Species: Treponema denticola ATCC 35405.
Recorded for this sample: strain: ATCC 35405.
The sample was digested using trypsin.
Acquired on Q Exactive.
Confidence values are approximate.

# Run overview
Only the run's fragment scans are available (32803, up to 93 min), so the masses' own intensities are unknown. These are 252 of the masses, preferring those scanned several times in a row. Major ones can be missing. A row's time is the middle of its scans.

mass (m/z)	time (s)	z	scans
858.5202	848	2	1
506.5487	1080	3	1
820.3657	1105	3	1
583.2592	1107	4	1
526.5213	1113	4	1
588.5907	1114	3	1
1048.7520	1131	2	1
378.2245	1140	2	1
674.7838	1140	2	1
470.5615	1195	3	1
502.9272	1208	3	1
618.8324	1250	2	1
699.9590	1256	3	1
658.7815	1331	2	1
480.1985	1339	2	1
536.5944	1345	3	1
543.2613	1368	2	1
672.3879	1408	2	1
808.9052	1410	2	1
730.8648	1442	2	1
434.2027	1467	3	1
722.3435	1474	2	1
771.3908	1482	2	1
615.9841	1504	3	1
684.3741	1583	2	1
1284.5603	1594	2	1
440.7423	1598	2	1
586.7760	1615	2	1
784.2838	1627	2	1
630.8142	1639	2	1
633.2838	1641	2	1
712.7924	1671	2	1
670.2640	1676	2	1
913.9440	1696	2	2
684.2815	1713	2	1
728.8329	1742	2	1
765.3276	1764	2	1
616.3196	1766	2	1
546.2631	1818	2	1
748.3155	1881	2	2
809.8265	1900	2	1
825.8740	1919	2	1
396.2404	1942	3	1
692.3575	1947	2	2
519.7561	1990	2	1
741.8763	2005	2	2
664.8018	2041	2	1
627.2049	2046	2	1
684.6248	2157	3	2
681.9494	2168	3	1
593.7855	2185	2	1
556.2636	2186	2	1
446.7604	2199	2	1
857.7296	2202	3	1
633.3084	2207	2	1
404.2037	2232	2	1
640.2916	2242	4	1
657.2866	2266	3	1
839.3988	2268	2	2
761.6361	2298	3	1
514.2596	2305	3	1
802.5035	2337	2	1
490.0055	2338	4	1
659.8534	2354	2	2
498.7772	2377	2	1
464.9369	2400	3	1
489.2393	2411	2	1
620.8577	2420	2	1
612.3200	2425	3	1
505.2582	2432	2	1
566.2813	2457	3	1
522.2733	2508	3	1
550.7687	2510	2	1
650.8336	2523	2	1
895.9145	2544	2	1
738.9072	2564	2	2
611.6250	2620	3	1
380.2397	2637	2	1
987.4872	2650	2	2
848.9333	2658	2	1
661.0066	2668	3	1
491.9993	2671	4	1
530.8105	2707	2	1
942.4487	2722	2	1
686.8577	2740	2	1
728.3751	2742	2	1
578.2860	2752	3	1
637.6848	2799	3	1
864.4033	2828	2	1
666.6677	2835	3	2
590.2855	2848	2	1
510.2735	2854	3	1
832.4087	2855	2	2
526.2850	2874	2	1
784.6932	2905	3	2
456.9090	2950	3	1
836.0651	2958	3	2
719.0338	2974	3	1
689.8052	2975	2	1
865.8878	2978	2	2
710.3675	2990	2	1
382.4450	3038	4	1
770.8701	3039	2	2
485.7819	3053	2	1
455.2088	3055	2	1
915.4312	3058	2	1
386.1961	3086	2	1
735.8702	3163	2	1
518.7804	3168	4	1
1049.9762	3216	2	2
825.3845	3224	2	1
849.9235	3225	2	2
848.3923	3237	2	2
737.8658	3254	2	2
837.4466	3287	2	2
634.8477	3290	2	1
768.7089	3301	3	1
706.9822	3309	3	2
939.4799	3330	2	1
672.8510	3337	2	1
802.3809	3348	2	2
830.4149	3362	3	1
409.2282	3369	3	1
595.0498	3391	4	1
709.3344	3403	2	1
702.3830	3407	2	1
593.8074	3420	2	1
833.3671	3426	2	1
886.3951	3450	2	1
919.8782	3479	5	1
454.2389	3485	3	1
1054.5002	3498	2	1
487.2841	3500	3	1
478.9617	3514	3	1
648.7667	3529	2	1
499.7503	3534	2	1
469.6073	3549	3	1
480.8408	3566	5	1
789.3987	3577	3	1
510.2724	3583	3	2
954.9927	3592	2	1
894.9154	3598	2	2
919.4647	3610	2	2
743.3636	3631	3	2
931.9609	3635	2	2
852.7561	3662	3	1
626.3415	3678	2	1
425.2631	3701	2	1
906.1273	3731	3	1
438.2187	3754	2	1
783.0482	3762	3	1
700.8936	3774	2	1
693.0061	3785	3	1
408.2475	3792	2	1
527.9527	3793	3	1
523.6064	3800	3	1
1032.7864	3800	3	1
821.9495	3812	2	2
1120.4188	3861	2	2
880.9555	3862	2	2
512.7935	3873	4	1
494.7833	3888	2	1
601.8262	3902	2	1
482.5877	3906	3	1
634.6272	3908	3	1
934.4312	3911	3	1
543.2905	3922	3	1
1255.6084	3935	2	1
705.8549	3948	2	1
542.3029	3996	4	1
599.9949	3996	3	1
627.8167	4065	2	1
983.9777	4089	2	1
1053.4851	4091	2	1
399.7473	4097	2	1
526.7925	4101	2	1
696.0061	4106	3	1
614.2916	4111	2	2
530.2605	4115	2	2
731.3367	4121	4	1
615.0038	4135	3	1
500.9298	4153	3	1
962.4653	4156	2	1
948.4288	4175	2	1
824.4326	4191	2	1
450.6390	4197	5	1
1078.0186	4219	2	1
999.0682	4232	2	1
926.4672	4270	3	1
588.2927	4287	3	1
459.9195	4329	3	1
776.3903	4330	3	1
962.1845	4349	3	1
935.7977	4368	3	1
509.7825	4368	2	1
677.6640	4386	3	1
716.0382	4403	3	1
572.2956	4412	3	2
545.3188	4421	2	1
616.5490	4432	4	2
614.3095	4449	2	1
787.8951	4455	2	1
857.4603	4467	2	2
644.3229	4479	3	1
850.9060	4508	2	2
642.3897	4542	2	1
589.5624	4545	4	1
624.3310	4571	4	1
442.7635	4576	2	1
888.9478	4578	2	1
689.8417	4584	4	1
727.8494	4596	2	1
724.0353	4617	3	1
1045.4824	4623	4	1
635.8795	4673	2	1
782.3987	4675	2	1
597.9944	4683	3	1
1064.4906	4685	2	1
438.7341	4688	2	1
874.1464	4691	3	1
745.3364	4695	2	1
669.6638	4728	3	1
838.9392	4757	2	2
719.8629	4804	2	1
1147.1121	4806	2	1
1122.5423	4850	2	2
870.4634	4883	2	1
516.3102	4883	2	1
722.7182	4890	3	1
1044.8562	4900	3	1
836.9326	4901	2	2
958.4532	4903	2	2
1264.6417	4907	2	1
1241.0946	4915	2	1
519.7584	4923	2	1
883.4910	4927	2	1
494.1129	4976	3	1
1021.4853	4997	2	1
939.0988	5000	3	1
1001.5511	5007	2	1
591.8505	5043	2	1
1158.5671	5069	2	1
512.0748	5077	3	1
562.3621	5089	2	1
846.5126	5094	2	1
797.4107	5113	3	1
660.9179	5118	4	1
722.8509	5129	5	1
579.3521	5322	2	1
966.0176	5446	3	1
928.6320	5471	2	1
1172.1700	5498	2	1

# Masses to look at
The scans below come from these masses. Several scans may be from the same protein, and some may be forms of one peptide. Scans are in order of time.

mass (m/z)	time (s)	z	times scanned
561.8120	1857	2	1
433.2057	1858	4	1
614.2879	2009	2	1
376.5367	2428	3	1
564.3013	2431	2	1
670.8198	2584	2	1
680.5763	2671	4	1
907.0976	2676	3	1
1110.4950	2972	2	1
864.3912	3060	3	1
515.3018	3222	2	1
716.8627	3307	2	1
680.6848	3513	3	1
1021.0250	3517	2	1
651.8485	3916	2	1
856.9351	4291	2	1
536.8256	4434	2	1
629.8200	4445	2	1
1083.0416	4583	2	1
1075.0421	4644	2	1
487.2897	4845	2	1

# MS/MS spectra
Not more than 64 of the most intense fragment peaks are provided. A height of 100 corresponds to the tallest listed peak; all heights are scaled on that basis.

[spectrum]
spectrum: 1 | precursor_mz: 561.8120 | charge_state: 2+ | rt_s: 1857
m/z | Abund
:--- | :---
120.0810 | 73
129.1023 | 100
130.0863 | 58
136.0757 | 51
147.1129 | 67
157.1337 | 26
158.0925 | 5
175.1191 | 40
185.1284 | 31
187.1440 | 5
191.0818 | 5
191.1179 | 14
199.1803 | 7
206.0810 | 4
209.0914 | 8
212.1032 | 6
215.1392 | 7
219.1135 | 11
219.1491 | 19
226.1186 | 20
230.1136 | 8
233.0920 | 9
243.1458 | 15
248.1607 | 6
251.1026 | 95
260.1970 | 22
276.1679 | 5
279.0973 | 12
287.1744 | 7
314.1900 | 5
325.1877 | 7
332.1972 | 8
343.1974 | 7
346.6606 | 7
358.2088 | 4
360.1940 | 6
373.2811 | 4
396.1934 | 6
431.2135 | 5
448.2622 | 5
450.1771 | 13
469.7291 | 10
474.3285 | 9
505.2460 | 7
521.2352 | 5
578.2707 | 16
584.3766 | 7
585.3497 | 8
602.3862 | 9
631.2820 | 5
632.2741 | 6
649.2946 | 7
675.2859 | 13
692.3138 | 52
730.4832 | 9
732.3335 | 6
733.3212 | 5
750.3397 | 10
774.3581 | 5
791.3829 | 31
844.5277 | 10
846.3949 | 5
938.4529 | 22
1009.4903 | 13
Fragment ions: 147.1129: y1 +K, 260.1970: y2 +I, 373.2811: y3 +L, 474.3285: y4 +T, 602.3862: y5 +Q, 730.4832: y6 +K, 844.5277: y7 +N, 279.0973: b2 +DY, 521.2352: b4 +NK, 649.2946: b5 +Q, 750.3397: b6 +T, 129.1023: y1-H2O, 130.0863: y1-NH3, 584.3766: y5-H2O, 631.2820: b5-H2O, 632.2741: b5-NH3, 732.3335: b6-H2O, 733.3212: b6-NH3, 846.3949: b7-NH3, 251.1026: a2, 325.1877: internal QTL-H2O, 343.1974: internal QTL, 358.2088: internal KQT, 136.0757: immonium Y
Matches:
1. DYNKQTLIK (confident, 99%)
From: DUF2271 domain-containing protein (TDE_0525, Q73QB8)

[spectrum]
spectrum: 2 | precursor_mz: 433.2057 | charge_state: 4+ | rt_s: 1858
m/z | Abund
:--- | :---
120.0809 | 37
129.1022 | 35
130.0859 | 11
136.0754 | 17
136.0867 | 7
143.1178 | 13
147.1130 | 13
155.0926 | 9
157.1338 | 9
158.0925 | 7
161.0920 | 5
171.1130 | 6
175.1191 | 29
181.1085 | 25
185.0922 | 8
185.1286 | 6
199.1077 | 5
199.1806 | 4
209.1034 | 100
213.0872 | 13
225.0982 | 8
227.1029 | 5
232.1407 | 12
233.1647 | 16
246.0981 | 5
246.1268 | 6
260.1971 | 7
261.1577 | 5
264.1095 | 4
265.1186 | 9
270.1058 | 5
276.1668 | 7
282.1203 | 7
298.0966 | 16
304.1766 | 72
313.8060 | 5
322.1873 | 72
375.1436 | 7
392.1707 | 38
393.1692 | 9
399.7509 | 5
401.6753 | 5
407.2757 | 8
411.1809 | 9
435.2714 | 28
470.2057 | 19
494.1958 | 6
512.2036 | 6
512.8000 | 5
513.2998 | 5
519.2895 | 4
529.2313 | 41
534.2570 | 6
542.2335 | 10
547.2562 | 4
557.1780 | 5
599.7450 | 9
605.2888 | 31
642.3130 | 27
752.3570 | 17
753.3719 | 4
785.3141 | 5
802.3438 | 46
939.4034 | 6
Fragment ions: 175.1191: y1 +R, 232.1407: y2 +G, 392.1707: y3 +C[Carbamidomethyl], 529.2313: y4 +H, 265.1186: y4++, 642.3130: y5 +I, 802.3438: y6 +C[Carbamidomethyl], 401.6753: y6++, 939.4034: y7 +H, 470.2057: y7++, 313.8060: y7+++, 542.2335: y9++ +GS, 599.7450: y10++ +D, 209.1034: b2 +HA, 322.1873: b3 +I, 435.2714: b4 +I, 158.0925: y1-NH3, 375.1436: y3-NH3, 512.2036: y4-NH3, 785.3141: y6-NH3, 752.3570: y13-H2O++, 304.1766: b3-H2O, 181.1085: a2, 407.2757: a4, 157.1338: internal AI-CO, 185.0922: internal PD-CO, 185.1286: internal AI, 213.0872: internal PD, 225.0982: internal SH, 264.1095: internal GSH-H2O, 282.1203: internal GSH, 298.0966: internal HC[Carbamidomethyl], 411.1809: internal HC[Carbamidomethyl]I, 494.1958: internal PDGSH
Matches:
1. HAIIPDGSHC[Carbamidomethyl]IHC[Carbamidomethyl]GR (confident, 99%)
From: Uncharacterized protein (TDE_1103, Q73NP9)

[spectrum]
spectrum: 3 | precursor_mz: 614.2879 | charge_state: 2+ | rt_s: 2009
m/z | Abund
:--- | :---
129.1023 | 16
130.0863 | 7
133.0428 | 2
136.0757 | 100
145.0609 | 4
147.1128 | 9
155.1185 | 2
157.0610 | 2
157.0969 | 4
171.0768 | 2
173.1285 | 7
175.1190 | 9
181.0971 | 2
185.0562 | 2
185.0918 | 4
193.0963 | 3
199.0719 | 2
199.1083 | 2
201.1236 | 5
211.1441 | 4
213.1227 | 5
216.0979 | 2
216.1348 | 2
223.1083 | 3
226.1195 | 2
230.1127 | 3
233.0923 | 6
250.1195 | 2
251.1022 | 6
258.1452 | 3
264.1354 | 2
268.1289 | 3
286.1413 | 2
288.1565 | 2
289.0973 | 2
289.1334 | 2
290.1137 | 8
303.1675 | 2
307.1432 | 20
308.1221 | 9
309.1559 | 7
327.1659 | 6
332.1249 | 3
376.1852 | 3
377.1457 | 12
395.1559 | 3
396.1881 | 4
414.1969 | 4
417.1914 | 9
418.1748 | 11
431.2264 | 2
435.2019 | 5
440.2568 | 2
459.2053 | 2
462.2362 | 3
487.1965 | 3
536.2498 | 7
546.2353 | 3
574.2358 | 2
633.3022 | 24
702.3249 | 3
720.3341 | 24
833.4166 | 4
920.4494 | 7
Fragment ions: 147.1128: y1 +K, 307.1432: y2 +C[Carbamidomethyl], 435.2019: y3 +Q, 536.2498: y4 +T, 633.3022: y5 +P, 720.3341: y6 +S, 833.4166: y7 +I, 920.4494: y8 +S, 145.0609: b2 +SG, 308.1221: b3 +Y, 395.1559: b4 +S, 129.1023: y1-H2O, 130.0863: y1-NH3, 289.1334: y2-H2O, 417.1914: y3-H2O, 418.1748: y3-NH3, 702.3249: y6-H2O, 290.1137: b3-H2O, 377.1457: b4-H2O, 157.0969: internal SP-CO, 173.1285: internal SI-CO, 181.0971: internal PT-H2O, 185.0918: internal SP, 199.1083: internal PT, 201.1236: internal SI, 223.1083: internal YS-CO, 230.1127: internal TQ, 233.0923: internal YS-H2O, 251.1022: internal YS, 268.1289: internal SPT-H2O, 286.1413: internal SPT, 288.1565: internal SIS, 289.0973: internal QC[Carbamidomethyl], 309.1559: internal PTQ-H2O, 327.1659: internal PTQ, 414.1969: internal SPTQ, 487.1965: internal PTQC[Carbamidomethyl], 133.0428: immonium C(cam), 136.0757: immonium Y
Matches:
1. SGYSISPTQC[Carbamidomethyl]K (confident, 99%)
From: Putative auto-transporter adhesin head GIN domain-containing protein (TDE_2419, Q73JJ9)

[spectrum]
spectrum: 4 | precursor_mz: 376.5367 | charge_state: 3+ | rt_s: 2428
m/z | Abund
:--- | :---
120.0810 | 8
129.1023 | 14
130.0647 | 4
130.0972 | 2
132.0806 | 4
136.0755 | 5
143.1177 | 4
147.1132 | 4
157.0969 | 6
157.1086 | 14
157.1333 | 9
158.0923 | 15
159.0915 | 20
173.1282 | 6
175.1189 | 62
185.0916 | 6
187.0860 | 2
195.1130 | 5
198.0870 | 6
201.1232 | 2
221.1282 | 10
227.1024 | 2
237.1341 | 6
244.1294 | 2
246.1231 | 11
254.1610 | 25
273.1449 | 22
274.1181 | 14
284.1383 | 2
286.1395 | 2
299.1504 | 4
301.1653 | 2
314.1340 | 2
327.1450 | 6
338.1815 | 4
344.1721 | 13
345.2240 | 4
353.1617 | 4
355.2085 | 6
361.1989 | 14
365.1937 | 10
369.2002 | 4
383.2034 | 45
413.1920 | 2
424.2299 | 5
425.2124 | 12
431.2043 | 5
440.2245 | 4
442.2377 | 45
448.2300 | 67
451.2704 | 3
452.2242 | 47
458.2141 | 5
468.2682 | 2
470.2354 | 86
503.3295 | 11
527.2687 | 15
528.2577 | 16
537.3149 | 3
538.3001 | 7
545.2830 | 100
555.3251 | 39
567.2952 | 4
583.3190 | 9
Fragment ions: 175.1189: y1 +R, 361.1989: y2 +W, 448.2300: y3 +S, 545.2830: y4 +P, 273.1449: y4++, 254.1610: b2 +RP, 383.2034: b3 +E, 470.2354: b4 +S, 583.3190: b5 +L, 157.1086: y1-H2O, 158.0923: y1-NH3, 344.1721: y2-NH3, 431.2043: y3-NH3, 527.2687: y4-H2O, 528.2577: y4-NH3, 237.1341: b2-NH3, 365.1937: b3-H2O, 452.2242: b4-H2O, 355.2085: a3, 442.2377: a4, 555.3251: a5, 157.0969: internal PS-CO, 173.1282: internal SL-CO, 185.0916: internal PS, 201.1232: internal SL, 227.1024: internal PE, 246.1231: internal SW-CO, 274.1181: internal SW, 314.1340: internal PES, 159.0915: immonium W
Matches:
1. RPESLPSWR (confident, 99%)
From: DUF2271 domain-containing protein (TDE_0525, Q73QB8)

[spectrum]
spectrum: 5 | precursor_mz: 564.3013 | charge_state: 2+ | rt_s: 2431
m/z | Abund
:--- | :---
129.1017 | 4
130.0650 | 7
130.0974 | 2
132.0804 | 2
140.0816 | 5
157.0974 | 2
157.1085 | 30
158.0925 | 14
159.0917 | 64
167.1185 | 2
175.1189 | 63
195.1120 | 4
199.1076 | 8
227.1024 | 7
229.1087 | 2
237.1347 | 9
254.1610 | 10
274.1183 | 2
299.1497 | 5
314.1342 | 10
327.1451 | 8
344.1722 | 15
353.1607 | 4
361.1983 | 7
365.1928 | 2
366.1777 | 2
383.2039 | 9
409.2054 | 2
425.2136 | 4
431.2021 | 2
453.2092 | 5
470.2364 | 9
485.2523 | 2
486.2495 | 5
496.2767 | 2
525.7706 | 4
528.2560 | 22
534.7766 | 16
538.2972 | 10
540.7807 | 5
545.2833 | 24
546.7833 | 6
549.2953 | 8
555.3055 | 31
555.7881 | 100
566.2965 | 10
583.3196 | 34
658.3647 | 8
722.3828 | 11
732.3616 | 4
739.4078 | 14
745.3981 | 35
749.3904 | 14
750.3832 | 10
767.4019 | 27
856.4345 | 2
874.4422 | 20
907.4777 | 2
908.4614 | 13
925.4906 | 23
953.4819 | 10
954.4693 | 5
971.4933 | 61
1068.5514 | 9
Same neutral mass as scan 4, in a different charge state and at about the same time. The peaks in common include that scan's b2, b3, b4, b5, y1, y2 and y4.
Fragment ions: 175.1189: y1 +R, 361.1983: y2 +W, 545.2833: y4 +PS, 658.3647: y5 +L, 745.3981: y6 +S, 874.4422: y7 +E, 971.4933: y8 +P, 486.2495: y8++, 254.1610: b2 +RP, 383.2039: b3 +E, 470.2364: b4 +S, 583.3196: b5 +L, 767.4019: b7 +PS, 953.4819: b8 +W, 157.1085: y1-H2O, 158.0925: y1-NH3, 344.1722: y2-NH3, 431.2021: y3-NH3, 528.2560: y4-NH3, 856.4345: y7-H2O, 954.4693: y8-NH3, 237.1347: b2-NH3, 365.1928: b3-H2O, 366.1777: b3-NH3, 453.2092: b4-NH3, 566.2965: b5-NH3, 749.3904: b7-H2O, 750.3832: b7-NH3, 739.4078: a7, 925.4906: a8, 555.7881: parent-NH3++, 199.1076: internal PE-CO, 227.1024: internal PE, 274.1183: internal SW, 314.1342: internal PES, 159.0917: immonium W
Matches:
1. RPESLPSWR (confident, 99%)
From: DUF2271 domain-containing protein (TDE_0525, Q73QB8)

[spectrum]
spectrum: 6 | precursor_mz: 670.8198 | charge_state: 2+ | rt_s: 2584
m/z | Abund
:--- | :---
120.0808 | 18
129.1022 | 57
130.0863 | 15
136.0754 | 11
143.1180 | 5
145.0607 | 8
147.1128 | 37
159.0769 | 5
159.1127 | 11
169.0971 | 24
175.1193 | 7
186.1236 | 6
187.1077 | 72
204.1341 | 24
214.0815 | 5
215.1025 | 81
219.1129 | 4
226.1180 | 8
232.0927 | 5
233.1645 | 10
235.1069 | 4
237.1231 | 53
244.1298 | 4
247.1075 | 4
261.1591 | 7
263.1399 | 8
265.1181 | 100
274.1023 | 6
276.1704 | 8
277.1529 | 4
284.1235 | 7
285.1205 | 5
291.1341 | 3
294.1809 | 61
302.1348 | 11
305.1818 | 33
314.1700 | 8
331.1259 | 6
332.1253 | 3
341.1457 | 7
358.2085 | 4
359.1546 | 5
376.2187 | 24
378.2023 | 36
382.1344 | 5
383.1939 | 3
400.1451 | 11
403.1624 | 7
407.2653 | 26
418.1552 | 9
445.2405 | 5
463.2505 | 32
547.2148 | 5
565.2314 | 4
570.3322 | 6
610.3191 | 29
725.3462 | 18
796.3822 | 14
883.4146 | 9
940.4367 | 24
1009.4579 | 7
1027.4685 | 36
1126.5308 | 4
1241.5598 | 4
Fragment ions: 147.1128: y1 +K, 204.1341: y2 +G, 305.1818: y3 +T, 376.2187: y4 +A, 463.2505: y5 +S, 610.3191: y6 +F, 725.3462: y7 +D, 796.3822: y8 +A, 883.4146: y9 +S, 940.4367: y10 +G, 1027.4685: y11 +S, 1126.5308: y12 +V, 1241.5598: y13 +D, 215.1025: b2 +VD, 314.1700: b3 +V, 129.1022: y1-H2O, 130.0863: y1-NH3, 186.1236: y2-H2O, 358.2085: y4-H2O, 445.2405: y5-H2O, 1009.4579: y11-H2O, 383.1939: b4-H2O, 187.1077: a2, 145.0607: internal SG, 159.0769: internal SA, 214.0815: internal SGS-H2O, 226.1180: internal VSG-H2O, 232.0927: internal SGS, 235.1069: internal FS, 244.1298: internal VSG, 274.1023: internal SAD, 284.1235: internal DVS-H2O, 302.1348: internal DVS, 331.1259: internal GSAD, 359.1546: internal DVSG, 120.0808: immonium F
Matches:
1. VDVSGSADFSATGK (confident, 99%)
From: Putative auto-transporter adhesin head GIN domain-containing protein (TDE_2419, Q73JJ9)

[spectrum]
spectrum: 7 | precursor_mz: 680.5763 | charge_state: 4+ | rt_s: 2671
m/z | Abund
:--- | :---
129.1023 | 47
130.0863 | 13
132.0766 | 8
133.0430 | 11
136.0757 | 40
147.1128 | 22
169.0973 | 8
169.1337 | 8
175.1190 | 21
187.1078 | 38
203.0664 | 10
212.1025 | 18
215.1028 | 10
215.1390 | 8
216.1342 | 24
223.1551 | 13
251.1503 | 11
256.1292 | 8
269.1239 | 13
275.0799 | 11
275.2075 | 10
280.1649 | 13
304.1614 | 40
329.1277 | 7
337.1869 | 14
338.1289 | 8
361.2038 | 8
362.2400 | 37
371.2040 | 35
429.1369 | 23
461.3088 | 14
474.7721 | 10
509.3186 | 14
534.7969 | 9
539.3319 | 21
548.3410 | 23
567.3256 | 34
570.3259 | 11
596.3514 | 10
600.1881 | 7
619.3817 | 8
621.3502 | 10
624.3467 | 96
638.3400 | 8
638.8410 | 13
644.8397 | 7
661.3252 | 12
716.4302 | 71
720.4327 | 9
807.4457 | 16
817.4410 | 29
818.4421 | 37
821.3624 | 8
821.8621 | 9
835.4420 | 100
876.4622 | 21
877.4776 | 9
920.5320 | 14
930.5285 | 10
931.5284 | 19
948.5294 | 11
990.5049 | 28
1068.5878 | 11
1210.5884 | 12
Fragment ions: 147.1128: y1 +K, 275.2075: y2 +K, 362.2400: y3 +S, 461.3088: y4 +V, 548.3410: y5 +S, 619.3817: y6 +A, 716.4302: y7 +P, 876.4622: y8 +C[Carbamidomethyl], 990.5049: y9 +N, 1210.5884: y11 +GY, 821.3624: y15++, 215.1028: b2 +DV, 371.2040: b3 +R, 567.3256: b5 +PV, 624.3467: b6 +G, 361.2038: b7++ +P, 835.4420: b8 +N, 948.5294: b9 +L, 474.7721: b9++, 129.1023: y1-H2O, 130.0863: y1-NH3, 304.1614: b6-NH3++, 187.1078: a2, 539.3319: a5, 596.3514: a6, 807.4457: a8, 920.5320: a9, 169.0973: internal PA, 203.0664: internal SD, 212.1025: internal PN, 216.1342: internal SK, 256.1292: internal PAS, 269.1239: internal GPN, 275.0799: internal NC[Carbamidomethyl], 329.1277: internal C[Carbamidomethyl]PA, 570.3259: internal PASVSK, 133.0430: immonium C(cam), 136.0757: immonium Y, 821.8621: y15++ isotope
Matches:
1. DVRPVGPNLESDDNGYNC[Carbamidomethyl]PASVSKK isolated at M+1 (confident, 98%)
From: Uncharacterized protein (TDE_1103, Q73NP9)

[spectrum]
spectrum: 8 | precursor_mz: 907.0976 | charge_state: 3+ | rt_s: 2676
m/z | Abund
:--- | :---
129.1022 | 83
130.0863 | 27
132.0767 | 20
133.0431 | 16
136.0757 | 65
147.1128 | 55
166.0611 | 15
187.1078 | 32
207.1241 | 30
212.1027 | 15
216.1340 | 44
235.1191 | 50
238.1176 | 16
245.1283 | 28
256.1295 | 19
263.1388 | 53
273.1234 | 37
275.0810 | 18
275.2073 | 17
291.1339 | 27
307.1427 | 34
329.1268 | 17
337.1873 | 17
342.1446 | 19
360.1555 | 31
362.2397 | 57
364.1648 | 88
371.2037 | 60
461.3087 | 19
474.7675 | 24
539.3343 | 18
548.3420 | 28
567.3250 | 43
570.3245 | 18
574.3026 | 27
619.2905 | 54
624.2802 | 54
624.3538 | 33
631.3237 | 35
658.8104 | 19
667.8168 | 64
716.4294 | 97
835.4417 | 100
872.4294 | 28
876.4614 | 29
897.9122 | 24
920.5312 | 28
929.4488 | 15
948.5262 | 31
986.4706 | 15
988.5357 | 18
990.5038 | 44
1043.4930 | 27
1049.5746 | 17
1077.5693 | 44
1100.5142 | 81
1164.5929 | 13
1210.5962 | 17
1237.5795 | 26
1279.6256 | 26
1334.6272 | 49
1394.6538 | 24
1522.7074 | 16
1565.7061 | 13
Fragment ions: 147.1128: y1 +K, 275.2073: y2 +K, 362.2397: y3 +S, 461.3087: y4 +V, 548.3420: y5 +S, 716.4294: y7 +PA, 876.4614: y8 +C[Carbamidomethyl], 990.5038: y9 +N, 1210.5962: y11 +GY, 371.2037: b3 +DVR, 567.3250: b5 +PV, 835.4417: b8 +GPN, 948.5262: b9 +L, 474.7675: b9++, 1077.5693: b10 +E, 1164.5929: b11 +S, 1279.6256: b12 +D, 1394.6538: b13 +D, 1565.7061: b15 +NG, 129.1022: y1-H2O, 130.0863: y1-NH3, 187.1078: a2, 539.3343: a5, 920.5312: a9, 1049.5746: a10, 212.1027: internal PN, 216.1340: internal SK, 238.1176: internal PAS-H2O, 256.1295: internal PAS, 275.0810: internal NC[Carbamidomethyl], 329.1268: internal C[Carbamidomethyl]PA, 570.3245: internal PASVSK, 133.0431: immonium C(cam), 136.0757: immonium Y
Matches:
1. DVRPVGPNLESDDNGYNC[Carbamidomethyl]PASVSKK isolated at M+1 (probable, 95%)
From: Uncharacterized protein (TDE_1103, Q73NP9)

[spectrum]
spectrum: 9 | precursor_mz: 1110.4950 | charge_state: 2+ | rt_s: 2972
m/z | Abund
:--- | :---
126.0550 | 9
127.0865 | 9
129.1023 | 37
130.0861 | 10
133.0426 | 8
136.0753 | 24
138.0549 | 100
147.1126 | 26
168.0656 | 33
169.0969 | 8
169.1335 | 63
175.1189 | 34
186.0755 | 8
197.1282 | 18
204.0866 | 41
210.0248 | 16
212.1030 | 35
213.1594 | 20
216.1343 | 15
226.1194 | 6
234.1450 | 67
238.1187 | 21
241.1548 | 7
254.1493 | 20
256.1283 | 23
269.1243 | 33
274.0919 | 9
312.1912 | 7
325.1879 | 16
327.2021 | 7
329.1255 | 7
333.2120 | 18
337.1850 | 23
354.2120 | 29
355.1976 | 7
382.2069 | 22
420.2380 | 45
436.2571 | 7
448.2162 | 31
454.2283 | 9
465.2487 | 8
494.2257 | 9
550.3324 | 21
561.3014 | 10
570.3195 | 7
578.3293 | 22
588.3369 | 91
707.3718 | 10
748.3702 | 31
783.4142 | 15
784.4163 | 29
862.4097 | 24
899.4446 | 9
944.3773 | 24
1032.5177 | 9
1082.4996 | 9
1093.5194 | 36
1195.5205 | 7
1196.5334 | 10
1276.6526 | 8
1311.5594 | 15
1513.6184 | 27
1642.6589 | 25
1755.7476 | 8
Fragment ions: 147.1126: y1 +K, 234.1450: y2 +S, 333.2120: y3 +V, 588.3369: y6 +PAS, 748.3702: y7 +C[Carbamidomethyl], 862.4097: y8 +N, 1082.4996: y10 +GY, 1196.5334: y11 +N, 1311.5594: y12 +D, 1513.6184: y14 +SD, 1642.6589: y15 +E, 1755.7476: y16 +L, 197.1282: b2 +PV, 254.1493: b3 +G, 465.2487: b5 +PN, 578.3293: b6 +L, 707.3718: b7 +E, 1195.5205: b12, 129.1023: y1-H2O, 130.0861: y1-NH3, 216.1343: y2-H2O, 570.3195: y6-H2O, 448.2162: b5-NH3, 561.3014: b6-NH3, 169.1335: a2, 550.3324: a6, 169.0969: internal PA, 212.1030: internal PN, 238.1187: internal PAS-H2O, 256.1283: internal PAS, 269.1243: internal GPN, 325.1879: internal PNL, 329.1255: internal C[Carbamidomethyl]PA, 355.1976: internal PASV, 382.2069: internal GPNL, 454.2283: internal PNLE, 133.0426: immonium C(cam), 136.0753: immonium Y
Matches:
1. PVGPNLESDDNGYNC[Carbamidomethyl]PASVSK (confident, 99%)
From: Uncharacterized protein (TDE_1103, Q73NP9)

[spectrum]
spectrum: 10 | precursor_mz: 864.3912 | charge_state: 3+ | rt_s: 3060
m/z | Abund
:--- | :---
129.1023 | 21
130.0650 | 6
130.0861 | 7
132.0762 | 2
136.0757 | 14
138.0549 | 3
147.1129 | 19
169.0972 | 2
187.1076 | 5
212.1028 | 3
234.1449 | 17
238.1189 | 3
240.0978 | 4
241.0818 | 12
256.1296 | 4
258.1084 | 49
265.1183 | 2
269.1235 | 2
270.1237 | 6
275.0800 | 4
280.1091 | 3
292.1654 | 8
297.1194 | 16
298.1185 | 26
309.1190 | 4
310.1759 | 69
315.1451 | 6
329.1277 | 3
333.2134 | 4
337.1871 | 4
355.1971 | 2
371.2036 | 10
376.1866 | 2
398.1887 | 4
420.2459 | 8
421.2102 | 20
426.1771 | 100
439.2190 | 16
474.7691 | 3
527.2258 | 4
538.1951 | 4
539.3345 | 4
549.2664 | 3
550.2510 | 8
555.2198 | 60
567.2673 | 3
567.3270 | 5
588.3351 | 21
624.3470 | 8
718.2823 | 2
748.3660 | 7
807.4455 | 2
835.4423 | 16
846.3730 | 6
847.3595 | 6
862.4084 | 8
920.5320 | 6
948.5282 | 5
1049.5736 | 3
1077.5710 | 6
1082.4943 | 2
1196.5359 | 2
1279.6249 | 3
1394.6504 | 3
Compared with scan 9, this peptide measures about 371.18 Da heavier. Recurring here: scan 9's y1, y2, y3, y6, y7, y8 and y10.
Fragment ions: 147.1129: y1 +K, 234.1449: y2 +S, 333.2134: y3 +V, 420.2459: y4 +S, 588.3351: y6 +PA, 748.3660: y7 +C[Carbamidomethyl], 862.4084: y8 +N, 1082.4943: y10 +GY, 371.2036: b3 +DVR, 567.3270: b5 +PV, 624.3470: b6 +G, 835.4423: b8 +PN, 948.5282: b9 +L, 474.7691: b9++, 1077.5710: b10 +E, 1279.6249: b12 +SD, 1394.6504: b13 +D, 129.1023: y1-H2O, 130.0861: y1-NH3, 187.1076: a2, 807.4455: a8, 920.5320: a9, 1049.5736: a10, 238.1189: internal PAS-H2O, 256.1296: internal PAS, 269.1235: internal GPN, 329.1277: internal C[Carbamidomethyl]PA, 355.1971: internal PASV, 136.0757: immonium Y
Matches:
1. DVRPVGPNLESDDN[Deamidated]GYNC[Carbamidomethyl]PASVSK (likely, 80%)
2. DVRPVGPNLESDDNGYNC[Carbamidomethyl]PASVSK isolated at M+1 (unlikely, 10%)
From: Uncharacterized protein (TDE_1103, Q73NP9)

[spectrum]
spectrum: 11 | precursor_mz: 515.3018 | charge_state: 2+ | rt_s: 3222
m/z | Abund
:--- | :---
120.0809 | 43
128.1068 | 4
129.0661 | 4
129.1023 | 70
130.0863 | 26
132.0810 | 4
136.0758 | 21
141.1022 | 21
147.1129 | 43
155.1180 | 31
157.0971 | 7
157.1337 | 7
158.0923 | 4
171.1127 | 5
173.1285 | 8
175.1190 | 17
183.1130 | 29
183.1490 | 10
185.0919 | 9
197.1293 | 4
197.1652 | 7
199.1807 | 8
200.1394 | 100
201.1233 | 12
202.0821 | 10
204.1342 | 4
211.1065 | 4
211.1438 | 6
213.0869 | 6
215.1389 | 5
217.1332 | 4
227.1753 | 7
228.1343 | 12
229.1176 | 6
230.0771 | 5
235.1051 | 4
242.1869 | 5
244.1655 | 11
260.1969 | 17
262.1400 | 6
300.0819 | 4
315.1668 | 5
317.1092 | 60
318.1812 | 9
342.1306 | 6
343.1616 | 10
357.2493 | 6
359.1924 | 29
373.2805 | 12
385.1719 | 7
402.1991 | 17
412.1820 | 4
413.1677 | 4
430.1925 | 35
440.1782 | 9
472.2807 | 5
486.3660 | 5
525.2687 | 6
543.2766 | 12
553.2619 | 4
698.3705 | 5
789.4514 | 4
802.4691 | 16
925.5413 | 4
Fragment ions: 147.1129: y1 +K, 260.1969: y2 +I, 373.2805: y3 +I, 486.3660: y4 +I, 802.4691: y7 +SND, 228.1343: b2 +NI, 315.1668: b3 +S, 129.1023: y1-H2O, 130.0863: y1-NH3, 242.1869: y2-H2O, 211.1065: b2-NH3, 412.1820: b4-NH3, 200.1394: a2, 317.1092: internal SND, 343.1616: internal NDI, 430.1925: internal ISND
Matches:
1. NISNDIIIK (confident, 99%)
From: DUF86 domain-containing protein (TDE_2758, Q73J18)

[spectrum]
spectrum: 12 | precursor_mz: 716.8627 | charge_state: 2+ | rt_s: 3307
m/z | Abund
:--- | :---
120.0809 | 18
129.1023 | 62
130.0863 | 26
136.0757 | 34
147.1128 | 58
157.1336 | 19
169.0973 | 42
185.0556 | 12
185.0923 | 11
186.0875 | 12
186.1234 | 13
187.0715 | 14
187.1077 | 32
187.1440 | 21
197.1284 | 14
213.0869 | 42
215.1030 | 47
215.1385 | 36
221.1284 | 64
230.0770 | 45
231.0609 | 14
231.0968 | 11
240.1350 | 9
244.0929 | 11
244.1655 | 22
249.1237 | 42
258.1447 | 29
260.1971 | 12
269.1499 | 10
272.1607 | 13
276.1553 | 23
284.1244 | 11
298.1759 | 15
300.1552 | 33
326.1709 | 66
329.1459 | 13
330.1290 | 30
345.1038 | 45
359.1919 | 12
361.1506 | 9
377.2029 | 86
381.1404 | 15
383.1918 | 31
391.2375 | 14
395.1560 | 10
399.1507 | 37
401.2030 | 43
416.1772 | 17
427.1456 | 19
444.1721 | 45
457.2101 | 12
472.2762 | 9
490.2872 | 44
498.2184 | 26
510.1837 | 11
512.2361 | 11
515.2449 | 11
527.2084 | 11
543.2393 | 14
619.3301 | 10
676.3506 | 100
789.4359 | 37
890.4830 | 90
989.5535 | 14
Fragment ions: 147.1128: y1 +K, 276.1553: y2 +E, 377.2029: y3 +T, 490.2872: y4 +I, 619.3301: y5 +E, 676.3506: y6 +G, 789.4359: y7 +I, 890.4830: y8 +T, 989.5535: y9 +V, 215.1030: b2 +VD, 330.1290: b3 +D, 444.1721: b4 +N, 543.2393: b5 +V, 129.1023: y1-H2O, 130.0863: y1-NH3, 258.1447: y2-H2O, 359.1919: y3-H2O, 472.2762: y4-H2O, 427.1456: b4-NH3, 187.1077: a2, 416.1772: a4, 515.2449: a5, 187.0715: internal GE, 187.1440: internal TI-CO, 197.1284: internal TI-H2O, 213.0869: internal TE-H2O, 215.1385: internal TI, 230.0770: internal DN, 231.0609: internal DD, 231.0968: internal TE, 272.1607: internal TIG, 300.1552: internal IGE, 329.1459: internal DNV, 345.1038: internal DDN, 401.2030: internal TIGE
Matches:
1. VDDNVTIGEITEK (confident, 99%)
From: DUF2271 domain-containing protein (TDE_0525, Q73QB8)

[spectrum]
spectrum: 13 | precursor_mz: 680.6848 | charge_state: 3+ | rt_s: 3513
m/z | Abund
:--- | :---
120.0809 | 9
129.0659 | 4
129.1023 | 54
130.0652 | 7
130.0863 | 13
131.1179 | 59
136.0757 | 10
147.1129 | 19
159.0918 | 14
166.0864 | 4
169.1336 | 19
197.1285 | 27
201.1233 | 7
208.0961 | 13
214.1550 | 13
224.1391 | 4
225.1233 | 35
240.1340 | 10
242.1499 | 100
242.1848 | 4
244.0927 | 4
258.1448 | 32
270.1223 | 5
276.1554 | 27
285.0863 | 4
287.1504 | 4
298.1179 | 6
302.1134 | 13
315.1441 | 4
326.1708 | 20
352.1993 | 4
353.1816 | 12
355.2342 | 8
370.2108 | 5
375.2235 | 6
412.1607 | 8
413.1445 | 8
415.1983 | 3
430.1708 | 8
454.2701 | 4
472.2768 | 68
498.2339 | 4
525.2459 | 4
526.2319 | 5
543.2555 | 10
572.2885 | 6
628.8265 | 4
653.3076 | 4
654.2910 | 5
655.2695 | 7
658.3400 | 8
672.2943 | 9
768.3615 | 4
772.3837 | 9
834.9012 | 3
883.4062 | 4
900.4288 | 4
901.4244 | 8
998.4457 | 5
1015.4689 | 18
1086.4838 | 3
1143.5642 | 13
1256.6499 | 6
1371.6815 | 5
Fragment ions: 147.1129: y1 +K, 276.1554: y2 +E, 375.2235: y3 +V, 472.2768: y4 +P, 658.3400: y6 +GE, 772.3837: y7 +N, 901.4244: y8 +E, 1015.4689: y9 +N, 1143.5642: y10 +K, 572.2885: y10++, 1256.6499: y11 +I, 628.8265: y11++, 1371.6815: y12 +D, 242.1499: b2 +IQ, 355.2342: b3 +L, 129.1023: y1-H2O, 130.0863: y1-NH3, 258.1448: y2-H2O, 454.2701: y4-H2O, 998.4457: y9-NH3, 834.9012: y14-NH3++, 224.1391: b2-H2O, 225.1233: b2-NH3, 214.1550: a2, 169.1336: internal PV-CO, 197.1285: internal PV, 242.1848: internal IK, 244.0927: internal NE, 287.1504: internal QW-CO, 302.1134: internal WD, 315.1441: internal QW, 326.1708: internal EPV, 370.2108: internal QLQ, 415.1983: internal WDI, 430.1708: internal QWD, 543.2555: internal LQWD, 159.0918: immonium W
Matches:
1. IQLQWDIKNENGEPVEK (confident, 99%)
From: DUF2271 domain-containing protein (TDE_0525, Q73QB8)

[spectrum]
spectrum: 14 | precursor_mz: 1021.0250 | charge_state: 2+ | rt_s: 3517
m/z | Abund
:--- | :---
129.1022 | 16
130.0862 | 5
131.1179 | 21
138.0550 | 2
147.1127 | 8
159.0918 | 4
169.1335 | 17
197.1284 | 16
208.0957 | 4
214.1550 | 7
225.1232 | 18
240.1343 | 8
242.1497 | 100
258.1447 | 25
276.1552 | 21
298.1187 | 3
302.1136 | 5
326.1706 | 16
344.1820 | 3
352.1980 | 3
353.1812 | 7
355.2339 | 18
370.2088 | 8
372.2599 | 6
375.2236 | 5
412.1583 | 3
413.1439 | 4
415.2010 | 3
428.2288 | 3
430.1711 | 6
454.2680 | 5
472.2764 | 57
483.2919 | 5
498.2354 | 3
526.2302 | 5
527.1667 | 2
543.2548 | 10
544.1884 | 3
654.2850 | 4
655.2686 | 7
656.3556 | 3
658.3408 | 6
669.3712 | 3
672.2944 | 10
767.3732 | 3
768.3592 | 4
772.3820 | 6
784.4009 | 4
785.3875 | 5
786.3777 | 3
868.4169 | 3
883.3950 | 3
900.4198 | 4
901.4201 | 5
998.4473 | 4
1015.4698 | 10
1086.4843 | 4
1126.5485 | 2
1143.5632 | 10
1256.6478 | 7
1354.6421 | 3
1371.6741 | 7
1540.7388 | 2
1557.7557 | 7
Fragment ions: 147.1127: y1 +K, 276.1552: y2 +E, 375.2236: y3 +V, 472.2764: y4 +P, 658.3408: y6 +GE, 772.3820: y7 +N, 901.4201: y8 +E, 1015.4698: y9 +N, 1143.5632: y10 +K, 1256.6478: y11 +I, 1371.6741: y12 +D, 1557.7557: y13 +W, 242.1497: b2 +IQ, 355.2339: b3 +L, 483.2919: b4 +Q, 669.3712: b5 +W, 784.4009: b6 +D, 129.1022: y1-H2O, 130.0862: y1-NH3, 258.1447: y2-H2O, 454.2680: y4-H2O, 998.4473: y9-NH3, 1354.6421: y12-NH3, 1540.7388: y13-NH3, 225.1232: b2-NH3, 767.3732: b6-NH3, 214.1550: a2, 169.1335: internal PV-CO, 197.1284: internal PV, 302.1136: internal WD, 326.1706: internal EPV, 370.2088: internal QLQ, 428.2288: internal LQW, 430.1711: internal QWD, 543.2548: internal LQWD, 159.0918: immonium W
Matches:
1. IQLQWDIKNENGEPVEK isolated at M+1 (confident, 99%)
From: DUF2271 domain-containing protein (TDE_0525, Q73QB8)

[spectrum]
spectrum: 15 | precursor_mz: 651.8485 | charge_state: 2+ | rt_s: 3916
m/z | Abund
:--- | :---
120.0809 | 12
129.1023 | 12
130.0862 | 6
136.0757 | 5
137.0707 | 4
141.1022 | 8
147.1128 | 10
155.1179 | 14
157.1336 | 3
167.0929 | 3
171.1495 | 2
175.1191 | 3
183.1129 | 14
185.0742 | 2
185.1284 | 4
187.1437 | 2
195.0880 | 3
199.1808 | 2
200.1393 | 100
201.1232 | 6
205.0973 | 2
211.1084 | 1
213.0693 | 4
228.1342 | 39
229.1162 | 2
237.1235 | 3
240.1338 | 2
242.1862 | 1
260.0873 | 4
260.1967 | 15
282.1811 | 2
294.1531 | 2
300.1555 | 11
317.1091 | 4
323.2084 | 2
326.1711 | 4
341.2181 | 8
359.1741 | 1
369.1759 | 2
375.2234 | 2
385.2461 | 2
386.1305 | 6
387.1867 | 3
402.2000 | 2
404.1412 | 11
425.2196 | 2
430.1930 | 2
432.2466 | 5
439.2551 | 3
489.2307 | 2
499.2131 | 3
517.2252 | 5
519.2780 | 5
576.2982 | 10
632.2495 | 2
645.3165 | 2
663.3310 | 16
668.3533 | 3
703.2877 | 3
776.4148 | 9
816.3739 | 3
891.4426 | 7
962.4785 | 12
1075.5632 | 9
Fragment ions: 147.1128: y1 +K, 260.1967: y2 +I, 375.2234: y3 +D, 432.2466: y4 +G, 519.2780: y5 +S, 576.2982: y6 +G, 663.3310: y7 +S, 776.4148: y8 +I, 891.4426: y9 +D, 962.4785: y10 +A, 1075.5632: y11 +I, 228.1342: b2 +NI, 341.2181: b3 +I, 129.1023: y1-H2O, 130.0862: y1-NH3, 242.1862: y2-H2O, 645.3165: y7-H2O, 211.1084: b2-NH3, 323.2084: b3-H2O, 200.1393: a2, 157.1336: internal IA-CO, 183.1129: internal IS-H2O, 185.1284: internal IA, 201.1232: internal IS, 229.1162: internal DI, 260.0873: internal SGD, 300.1555: internal IAD, 317.1091: internal GSGD, 387.1867: internal ADIS
Matches:
1. NIIADISGSGDIK (confident, 99%)
From: Putative auto-transporter adhesin head GIN domain-containing protein (TDE_2419, Q73JJ9)

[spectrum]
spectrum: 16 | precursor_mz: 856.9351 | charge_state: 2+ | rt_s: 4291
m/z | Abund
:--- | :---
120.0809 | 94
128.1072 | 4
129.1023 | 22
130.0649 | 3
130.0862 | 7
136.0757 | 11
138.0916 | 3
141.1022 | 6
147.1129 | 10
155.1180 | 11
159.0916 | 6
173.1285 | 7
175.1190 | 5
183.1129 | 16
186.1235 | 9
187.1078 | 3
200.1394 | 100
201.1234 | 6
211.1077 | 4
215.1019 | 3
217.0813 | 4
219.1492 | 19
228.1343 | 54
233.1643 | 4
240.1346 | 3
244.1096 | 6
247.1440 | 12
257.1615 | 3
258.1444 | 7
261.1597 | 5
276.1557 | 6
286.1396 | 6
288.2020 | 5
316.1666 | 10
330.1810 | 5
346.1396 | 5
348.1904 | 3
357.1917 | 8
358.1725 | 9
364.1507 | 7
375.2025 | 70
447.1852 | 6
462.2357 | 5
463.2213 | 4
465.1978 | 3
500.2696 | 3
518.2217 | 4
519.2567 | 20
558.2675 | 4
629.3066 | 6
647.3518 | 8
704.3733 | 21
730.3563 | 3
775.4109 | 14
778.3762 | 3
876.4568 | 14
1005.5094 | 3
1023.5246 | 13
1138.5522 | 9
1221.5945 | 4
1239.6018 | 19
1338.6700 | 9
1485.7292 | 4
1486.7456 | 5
Fragment ions: 147.1129: y1 +K, 276.1557: y2 +E, 462.2357: y3 +W, 519.2567: y4 +G, 647.3518: y5 +K, 704.3733: y6 +G, 775.4109: y7 +A, 876.4568: y8 +T, 1023.5246: y9 +F, 1138.5522: y10 +D, 1239.6018: y11 +T, 1338.6700: y12 +V, 1485.7292: y13 +F, 228.1343: b2 +NL, 375.2025: b3 +F, 129.1023: y1-H2O, 130.0862: y1-NH3, 258.1444: y2-H2O, 1005.5094: y9-H2O, 1221.5945: y11-H2O, 211.1077: b2-NH3, 357.1917: b3-H2O, 358.1725: b3-NH3, 200.1394: a2, 173.1285: internal VT-CO, 183.1129: internal VT-H2O, 186.1235: internal GK, 201.1234: internal VT, 217.0813: internal TD, 219.1492: internal FV-CO, 233.1643: internal LF-CO, 244.1096: internal GW, 247.1440: internal FV, 257.1615: internal AGK, 261.1597: internal LF, 330.1810: internal FVT-H2O, 346.1396: internal TDF-H2O, 348.1904: internal FVT, 364.1507: internal TDF, 463.2213: internal FVTD, 465.1978: internal TDFT, 120.0809: immonium F, 159.0916: immonium W
Matches:
1. NLFVTDFTAGKGWEK (confident, 99%)
From: DUF2271 domain-containing protein (TDE_0525, Q73QB8)

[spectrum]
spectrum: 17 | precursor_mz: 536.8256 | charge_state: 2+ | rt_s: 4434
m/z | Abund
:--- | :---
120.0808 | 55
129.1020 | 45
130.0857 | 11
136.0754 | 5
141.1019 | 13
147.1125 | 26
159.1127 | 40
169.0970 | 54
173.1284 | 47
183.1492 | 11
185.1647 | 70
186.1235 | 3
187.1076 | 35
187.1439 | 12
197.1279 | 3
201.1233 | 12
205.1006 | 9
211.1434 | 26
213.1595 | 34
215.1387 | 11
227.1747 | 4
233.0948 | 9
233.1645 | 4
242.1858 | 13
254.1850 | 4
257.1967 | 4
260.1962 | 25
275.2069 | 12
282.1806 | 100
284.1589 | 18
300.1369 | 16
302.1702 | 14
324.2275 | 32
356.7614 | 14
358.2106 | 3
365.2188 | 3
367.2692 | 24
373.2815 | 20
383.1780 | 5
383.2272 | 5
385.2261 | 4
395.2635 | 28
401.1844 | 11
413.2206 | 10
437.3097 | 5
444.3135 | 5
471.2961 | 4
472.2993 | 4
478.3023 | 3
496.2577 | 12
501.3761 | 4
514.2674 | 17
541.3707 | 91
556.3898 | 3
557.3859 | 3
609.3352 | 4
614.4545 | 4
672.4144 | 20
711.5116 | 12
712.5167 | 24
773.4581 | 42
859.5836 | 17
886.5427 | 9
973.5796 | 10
Fragment ions: 147.1125: y1 +K, 260.1962: y2 +I, 373.2815: y3 +L, 444.3135: y4 +A, 541.3707: y5 +P, 672.4144: y6 +M, 773.4581: y7 +T, 886.5427: y8 +I, 973.5796: y9 +S, 187.1076: b2 +VS, 129.1020: y1-H2O, 130.0857: y1-NH3, 242.1858: y2-H2O, 169.0970: b2-H2O, 282.1806: b3-H2O, 383.2272: b4-H2O, 514.2674: b5-H2O, 159.1127: a2, 173.1284: internal SI-CO, 187.1439: internal IT-CO, 197.1279: internal IT-H2O, 201.1233: internal SI, 205.1006: internal TM-CO, 215.1387: internal IT, 227.1747: internal LI, 233.0948: internal TM, 284.1589: internal SIT-H2O, 300.1369: internal MPA, 302.1702: internal SIT, 395.2635: internal PALI, 401.1844: internal TMPA, 413.2206: internal MPAL
Matches:
1. VSITMPALIK (confident, 99%)
From: Putative auto-transporter adhesin head GIN domain-containing protein (TDE_2419, Q73JJ9)

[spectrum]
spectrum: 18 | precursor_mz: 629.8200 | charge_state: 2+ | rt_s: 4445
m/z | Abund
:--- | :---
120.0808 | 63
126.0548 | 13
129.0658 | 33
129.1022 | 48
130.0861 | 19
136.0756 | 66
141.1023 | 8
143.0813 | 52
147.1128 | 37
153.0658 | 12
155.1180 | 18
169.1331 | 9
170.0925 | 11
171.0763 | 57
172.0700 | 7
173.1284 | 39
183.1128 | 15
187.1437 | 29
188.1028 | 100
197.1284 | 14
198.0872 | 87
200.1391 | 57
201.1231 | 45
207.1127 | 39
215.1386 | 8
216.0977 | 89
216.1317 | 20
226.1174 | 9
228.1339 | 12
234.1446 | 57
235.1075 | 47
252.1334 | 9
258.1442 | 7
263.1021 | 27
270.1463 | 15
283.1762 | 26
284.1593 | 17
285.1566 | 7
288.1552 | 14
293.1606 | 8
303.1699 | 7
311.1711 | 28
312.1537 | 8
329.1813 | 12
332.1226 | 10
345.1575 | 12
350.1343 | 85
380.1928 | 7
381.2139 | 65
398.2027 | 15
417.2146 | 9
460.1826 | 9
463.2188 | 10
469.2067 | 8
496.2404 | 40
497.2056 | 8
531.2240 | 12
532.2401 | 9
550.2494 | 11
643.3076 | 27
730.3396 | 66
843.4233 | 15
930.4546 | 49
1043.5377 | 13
Fragment ions: 147.1128: y1 +K, 234.1446: y2 +S, 381.2139: y3 +F, 496.2404: y4 +D, 643.3076: y5 +F, 730.3396: y6 +S, 843.4233: y7 +I, 930.4546: y8 +S, 1043.5377: y9 +I, 216.0977: b2 +NT, 329.1813: b3 +I, 129.1022: y1-H2O, 130.0861: y1-NH3, 216.1317: y2-H2O, 198.0872: b2-H2O, 311.1711: b3-H2O, 312.1537: b3-NH3, 398.2027: b4-H2O, 188.1028: a2, 173.1284: internal IS-CO, 183.1128: internal IS-H2O, 187.1437: internal TI-CO, 197.1284: internal TI-H2O, 201.1231: internal IS, 207.1127: internal SF-CO, 215.1386: internal TI, 235.1075: internal SF, 263.1021: internal FD, 270.1463: internal SIS-H2O, 288.1552: internal SIS, 332.1226: internal SFD-H2O, 350.1343: internal SFD, 463.2188: internal ISFD, 497.2056: internal SFDF, 120.0808: immonium F
Matches:
1. NTISISFDFSK (confident, 99%)
From: DUF2271 domain-containing protein (TDE_0525, Q73QB8)

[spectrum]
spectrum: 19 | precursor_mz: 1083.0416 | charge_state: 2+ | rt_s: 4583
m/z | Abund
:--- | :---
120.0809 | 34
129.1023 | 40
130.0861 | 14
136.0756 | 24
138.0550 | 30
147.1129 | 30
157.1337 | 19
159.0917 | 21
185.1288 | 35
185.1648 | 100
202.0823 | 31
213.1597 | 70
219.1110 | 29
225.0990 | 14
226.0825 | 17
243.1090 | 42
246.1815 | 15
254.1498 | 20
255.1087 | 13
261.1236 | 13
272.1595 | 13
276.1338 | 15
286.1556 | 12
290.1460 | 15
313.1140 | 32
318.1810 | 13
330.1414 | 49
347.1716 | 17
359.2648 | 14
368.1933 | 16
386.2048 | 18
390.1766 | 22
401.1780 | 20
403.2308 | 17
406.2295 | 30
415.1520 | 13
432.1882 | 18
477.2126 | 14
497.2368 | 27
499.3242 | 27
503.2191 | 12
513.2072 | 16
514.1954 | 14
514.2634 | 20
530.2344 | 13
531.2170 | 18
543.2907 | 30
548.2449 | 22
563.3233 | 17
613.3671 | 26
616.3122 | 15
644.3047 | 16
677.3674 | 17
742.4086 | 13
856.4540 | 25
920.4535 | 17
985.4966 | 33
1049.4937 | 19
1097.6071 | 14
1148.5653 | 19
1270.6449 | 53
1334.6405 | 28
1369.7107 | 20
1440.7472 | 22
Fragment ions: 147.1129: y1 +K, 246.1815: y2 +V, 359.2648: y3 +L, 563.3233: y5 +GM[Oxidation], 677.3674: y6 +N, 920.4535: y8 +NE, 1049.4937: y9 +E, 1148.5653: y10 +V, 1334.6405: y11 +W, 185.1288: b2 +LA, 272.1595: b3 +S, 386.2048: b4 +N, 514.2634: b5 +Q, 129.1023: y1-H2O, 130.0861: y1-NH3, 499.3242: y5-CH4SO, 613.3671: y6-CH4SO, 742.4086: y7-CH4SO, 856.4540: y8-CH4SO, 985.4966: y9-CH4SO, 1270.6449: y11-CH4SO, 1369.7107: y12-CH4SO, 1440.7472: y13-CH4SO, 254.1498: b3-H2O, 368.1933: b4-H2O, 497.2368: b5-NH3, 644.3047: b6-NH3, 157.1337: a2, 318.1810: internal FAV, 330.1414: internal SNQ, 347.1716: internal QFA, 390.1766: internal NQF, 401.1780: internal ASNQ, 477.2126: internal SNQF, 120.0809: immonium F, 159.0917: immonium W
Matches:
1. LASNQFAVWVENENGM[Oxidation]LVK (confident, 99%)
From: DUF2271 domain-containing protein (TDE_0525, Q73QB8)

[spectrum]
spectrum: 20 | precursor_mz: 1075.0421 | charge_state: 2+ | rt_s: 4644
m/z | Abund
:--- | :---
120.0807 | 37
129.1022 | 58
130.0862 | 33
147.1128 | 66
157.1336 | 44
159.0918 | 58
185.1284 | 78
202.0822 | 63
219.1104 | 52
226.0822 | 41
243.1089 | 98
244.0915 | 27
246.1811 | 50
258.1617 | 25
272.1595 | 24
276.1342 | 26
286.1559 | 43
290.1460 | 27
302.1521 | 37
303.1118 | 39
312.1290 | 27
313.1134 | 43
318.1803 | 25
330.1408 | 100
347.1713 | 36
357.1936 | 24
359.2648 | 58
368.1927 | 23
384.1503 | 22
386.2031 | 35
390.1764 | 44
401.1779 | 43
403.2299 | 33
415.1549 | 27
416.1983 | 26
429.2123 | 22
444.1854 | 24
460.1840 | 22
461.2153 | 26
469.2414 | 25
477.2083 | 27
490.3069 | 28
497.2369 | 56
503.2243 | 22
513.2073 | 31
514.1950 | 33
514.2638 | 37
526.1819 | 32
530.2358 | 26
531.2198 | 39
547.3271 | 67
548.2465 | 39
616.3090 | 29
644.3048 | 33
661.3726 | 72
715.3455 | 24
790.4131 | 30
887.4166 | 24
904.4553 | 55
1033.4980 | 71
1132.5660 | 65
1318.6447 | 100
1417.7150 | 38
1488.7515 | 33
Against scan 19, the neutral mass is about 16.00 Da lighter. Recurring here: scan 19's b2, b3, b4, b5, y1, y2 and y3. Shifted by that mass: that scan's y5 to 547.3271, y6 to 661.3726, y8 to 904.4553, y9 to 1033.4980, y10 to 1132.5660.
Fragment ions: 147.1128: y1 +K, 246.1811: y2 +V, 359.2648: y3 +L, 490.3069: y4 +M, 547.3271: y5 +G, 661.3726: y6 +N, 790.4131: y7 +E, 904.4553: y8 +N, 1033.4980: y9 +E, 1132.5660: y10 +V, 1318.6447: y11 +W, 1417.7150: y12 +V, 1488.7515: y13 +A, 185.1284: b2 +LA, 272.1595: b3 +S, 386.2031: b4 +N, 514.2638: b5 +Q, 129.1022: y1-H2O, 130.0862: y1-NH3, 368.1927: b4-H2O, 497.2369: b5-NH3, 644.3048: b6-NH3, 715.3455: b7-NH3, 157.1336: a2, 202.0822: internal SN, 226.0822: internal EN-H2O, 243.1089: internal NQ, 244.0915: internal EN, 258.1617: internal VW-CO, 276.1342: internal QF, 286.1559: internal VW, 302.1521: internal GML, 303.1118: internal NGM, 312.1290: internal SNQ-H2O, 318.1803: internal FAV, 330.1408: internal SNQ, 347.1713: internal QFA, 357.1936: internal AVW, 390.1764: internal NQF, 401.1779: internal ASNQ, 415.1549: internal NENG, 416.1983: internal NGML, 461.2153: internal NQFA, 477.2083: internal SNQF, 120.0807: immonium F, 159.0918: immonium W
Matches:
1. LASNQFAVWVENENGMLVK (confident, 99%)
From: DUF2271 domain-containing protein (TDE_0525, Q73QB8)

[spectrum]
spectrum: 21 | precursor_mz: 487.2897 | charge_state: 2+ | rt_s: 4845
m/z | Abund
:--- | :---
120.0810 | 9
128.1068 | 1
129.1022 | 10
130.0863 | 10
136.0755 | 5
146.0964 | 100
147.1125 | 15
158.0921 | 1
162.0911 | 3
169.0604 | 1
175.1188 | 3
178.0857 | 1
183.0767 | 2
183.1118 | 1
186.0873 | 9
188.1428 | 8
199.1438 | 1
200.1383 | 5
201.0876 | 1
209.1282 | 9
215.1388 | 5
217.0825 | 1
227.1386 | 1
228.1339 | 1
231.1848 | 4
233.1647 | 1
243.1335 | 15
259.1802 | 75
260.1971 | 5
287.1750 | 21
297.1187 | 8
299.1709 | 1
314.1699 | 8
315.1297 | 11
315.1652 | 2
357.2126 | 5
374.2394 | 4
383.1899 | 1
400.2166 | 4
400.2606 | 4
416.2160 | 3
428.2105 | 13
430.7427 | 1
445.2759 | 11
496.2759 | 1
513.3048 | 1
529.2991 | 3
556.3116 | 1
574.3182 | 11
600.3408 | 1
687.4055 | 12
Fragment ions: 147.1125: y1 +K, 260.1971: y2 +I, 374.2394: y3 +N, 445.2759: y4 +A, 574.3182: y5 +E, 687.4055: y6 +I, 287.1750: b2 +[Delta:H(2)C(2)]-IF, 400.2606: b3 +I, 529.2991: b4 +E, 600.3408: b5 +A, 129.1022: y1-H2O, 130.0863: y1-NH3, 357.2126: y3-NH3, 556.3116: y5-H2O, 259.1802: a2, 158.0921: internal AN-CO, 183.0767: internal EA-H2O, 186.0873: internal AN, 200.1383: internal NI-CO, 201.0876: internal EA, 215.1388: internal IE-CO, 228.1339: internal NI, 243.1335: internal IE, 297.1187: internal EAN-H2O, 299.1709: internal ANI, 314.1699: internal IEA, 315.1297: internal EAN, 428.2105: internal IEAN, 120.0810: immonium F
Matches:
1. [Delta:H(2)C(2)]-IFIEANIK (probable, 90%)
From: DUF2271 domain-containing protein (TDE_0525, Q73QB8)

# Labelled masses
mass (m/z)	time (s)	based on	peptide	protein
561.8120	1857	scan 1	DYNKQTLIK	DUF2271 domain-containing protein (Q73QB8)
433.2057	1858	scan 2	HAIIPDGSHC[Carbamidomethyl]IHC[Carbamidomethyl]GR	Uncharacterized protein (Q73NP9)
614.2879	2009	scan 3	SGYSISPTQC[Carbamidomethyl]K	Putative auto-transporter adhesin head GIN domain-containing protein (Q73JJ9)
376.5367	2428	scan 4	RPESLPSWR	DUF2271 domain-containing protein (Q73QB8)
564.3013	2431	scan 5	RPESLPSWR	DUF2271 domain-containing protein (Q73QB8)
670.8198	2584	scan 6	VDVSGSADFSATGK	Putative auto-transporter adhesin head GIN domain-containing protein (Q73JJ9)
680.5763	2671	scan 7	DVRPVGPNLESDDNGYNC[Carbamidomethyl]PASVSKK isolated at M+1	Uncharacterized protein (Q73NP9)
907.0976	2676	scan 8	DVRPVGPNLESDDNGYNC[Carbamidomethyl]PASVSKK isolated at M+1	Uncharacterized protein (Q73NP9)
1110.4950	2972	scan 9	PVGPNLESDDNGYNC[Carbamidomethyl]PASVSK	Uncharacterized protein (Q73NP9)
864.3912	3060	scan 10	DVRPVGPNLESDDN[Deamidated]GYNC[Carbamidomethyl]PASVSK (uncertain)	Uncharacterized protein (Q73NP9)
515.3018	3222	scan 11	NISNDIIIK	DUF86 domain-containing protein (Q73J18)
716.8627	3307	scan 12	VDDNVTIGEITEK	DUF2271 domain-containing protein (Q73QB8)
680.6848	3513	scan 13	IQLQWDIKNENGEPVEK	DUF2271 domain-containing protein (Q73QB8)
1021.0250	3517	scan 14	IQLQWDIKNENGEPVEK isolated at M+1	DUF2271 domain-containing protein (Q73QB8)
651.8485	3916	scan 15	NIIADISGSGDIK	Putative auto-transporter adhesin head GIN domain-containing protein (Q73JJ9)
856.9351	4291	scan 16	NLFVTDFTAGKGWEK	DUF2271 domain-containing protein (Q73QB8)
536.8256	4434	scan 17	VSITMPALIK	Putative auto-transporter adhesin head GIN domain-containing protein (Q73JJ9)
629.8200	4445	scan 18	NTISISFDFSK	DUF2271 domain-containing protein (Q73QB8)
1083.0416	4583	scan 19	LASNQFAVWVENENGM[Oxidation]LVK	DUF2271 domain-containing protein (Q73QB8)
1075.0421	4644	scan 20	LASNQFAVWVENENGMLVK	DUF2271 domain-containing protein (Q73QB8)
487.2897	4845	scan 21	[Delta:H(2)C(2)]-IFIEANIK	DUF2271 domain-containing protein (Q73QB8)

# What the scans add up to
- Scans 1, 4, 5, 12, 13, 14, 16, 18, 19, 20 and 21: 8 peptides of DUF2271 domain-containing protein (TDE_0525, Q73QB8). These scans cover residues 29-39, 43-85, 106-122, 127-134, 147-159 and 164-172 of its 177 residues.
- Scans 2, 7, 8, 9 and 10: 4 peptides of Uncharacterized protein (TDE_1103, Q73NP9). These scans cover residues 9-48 of its 76 residues.
- Scans 3, 6, 15 and 17: 4 peptides of Putative auto-transporter adhesin head GIN domain-containing protein (TDE_2419, Q73JJ9). These scans cover residues 99-119, 162-175 and 178-190 of its 248 residues.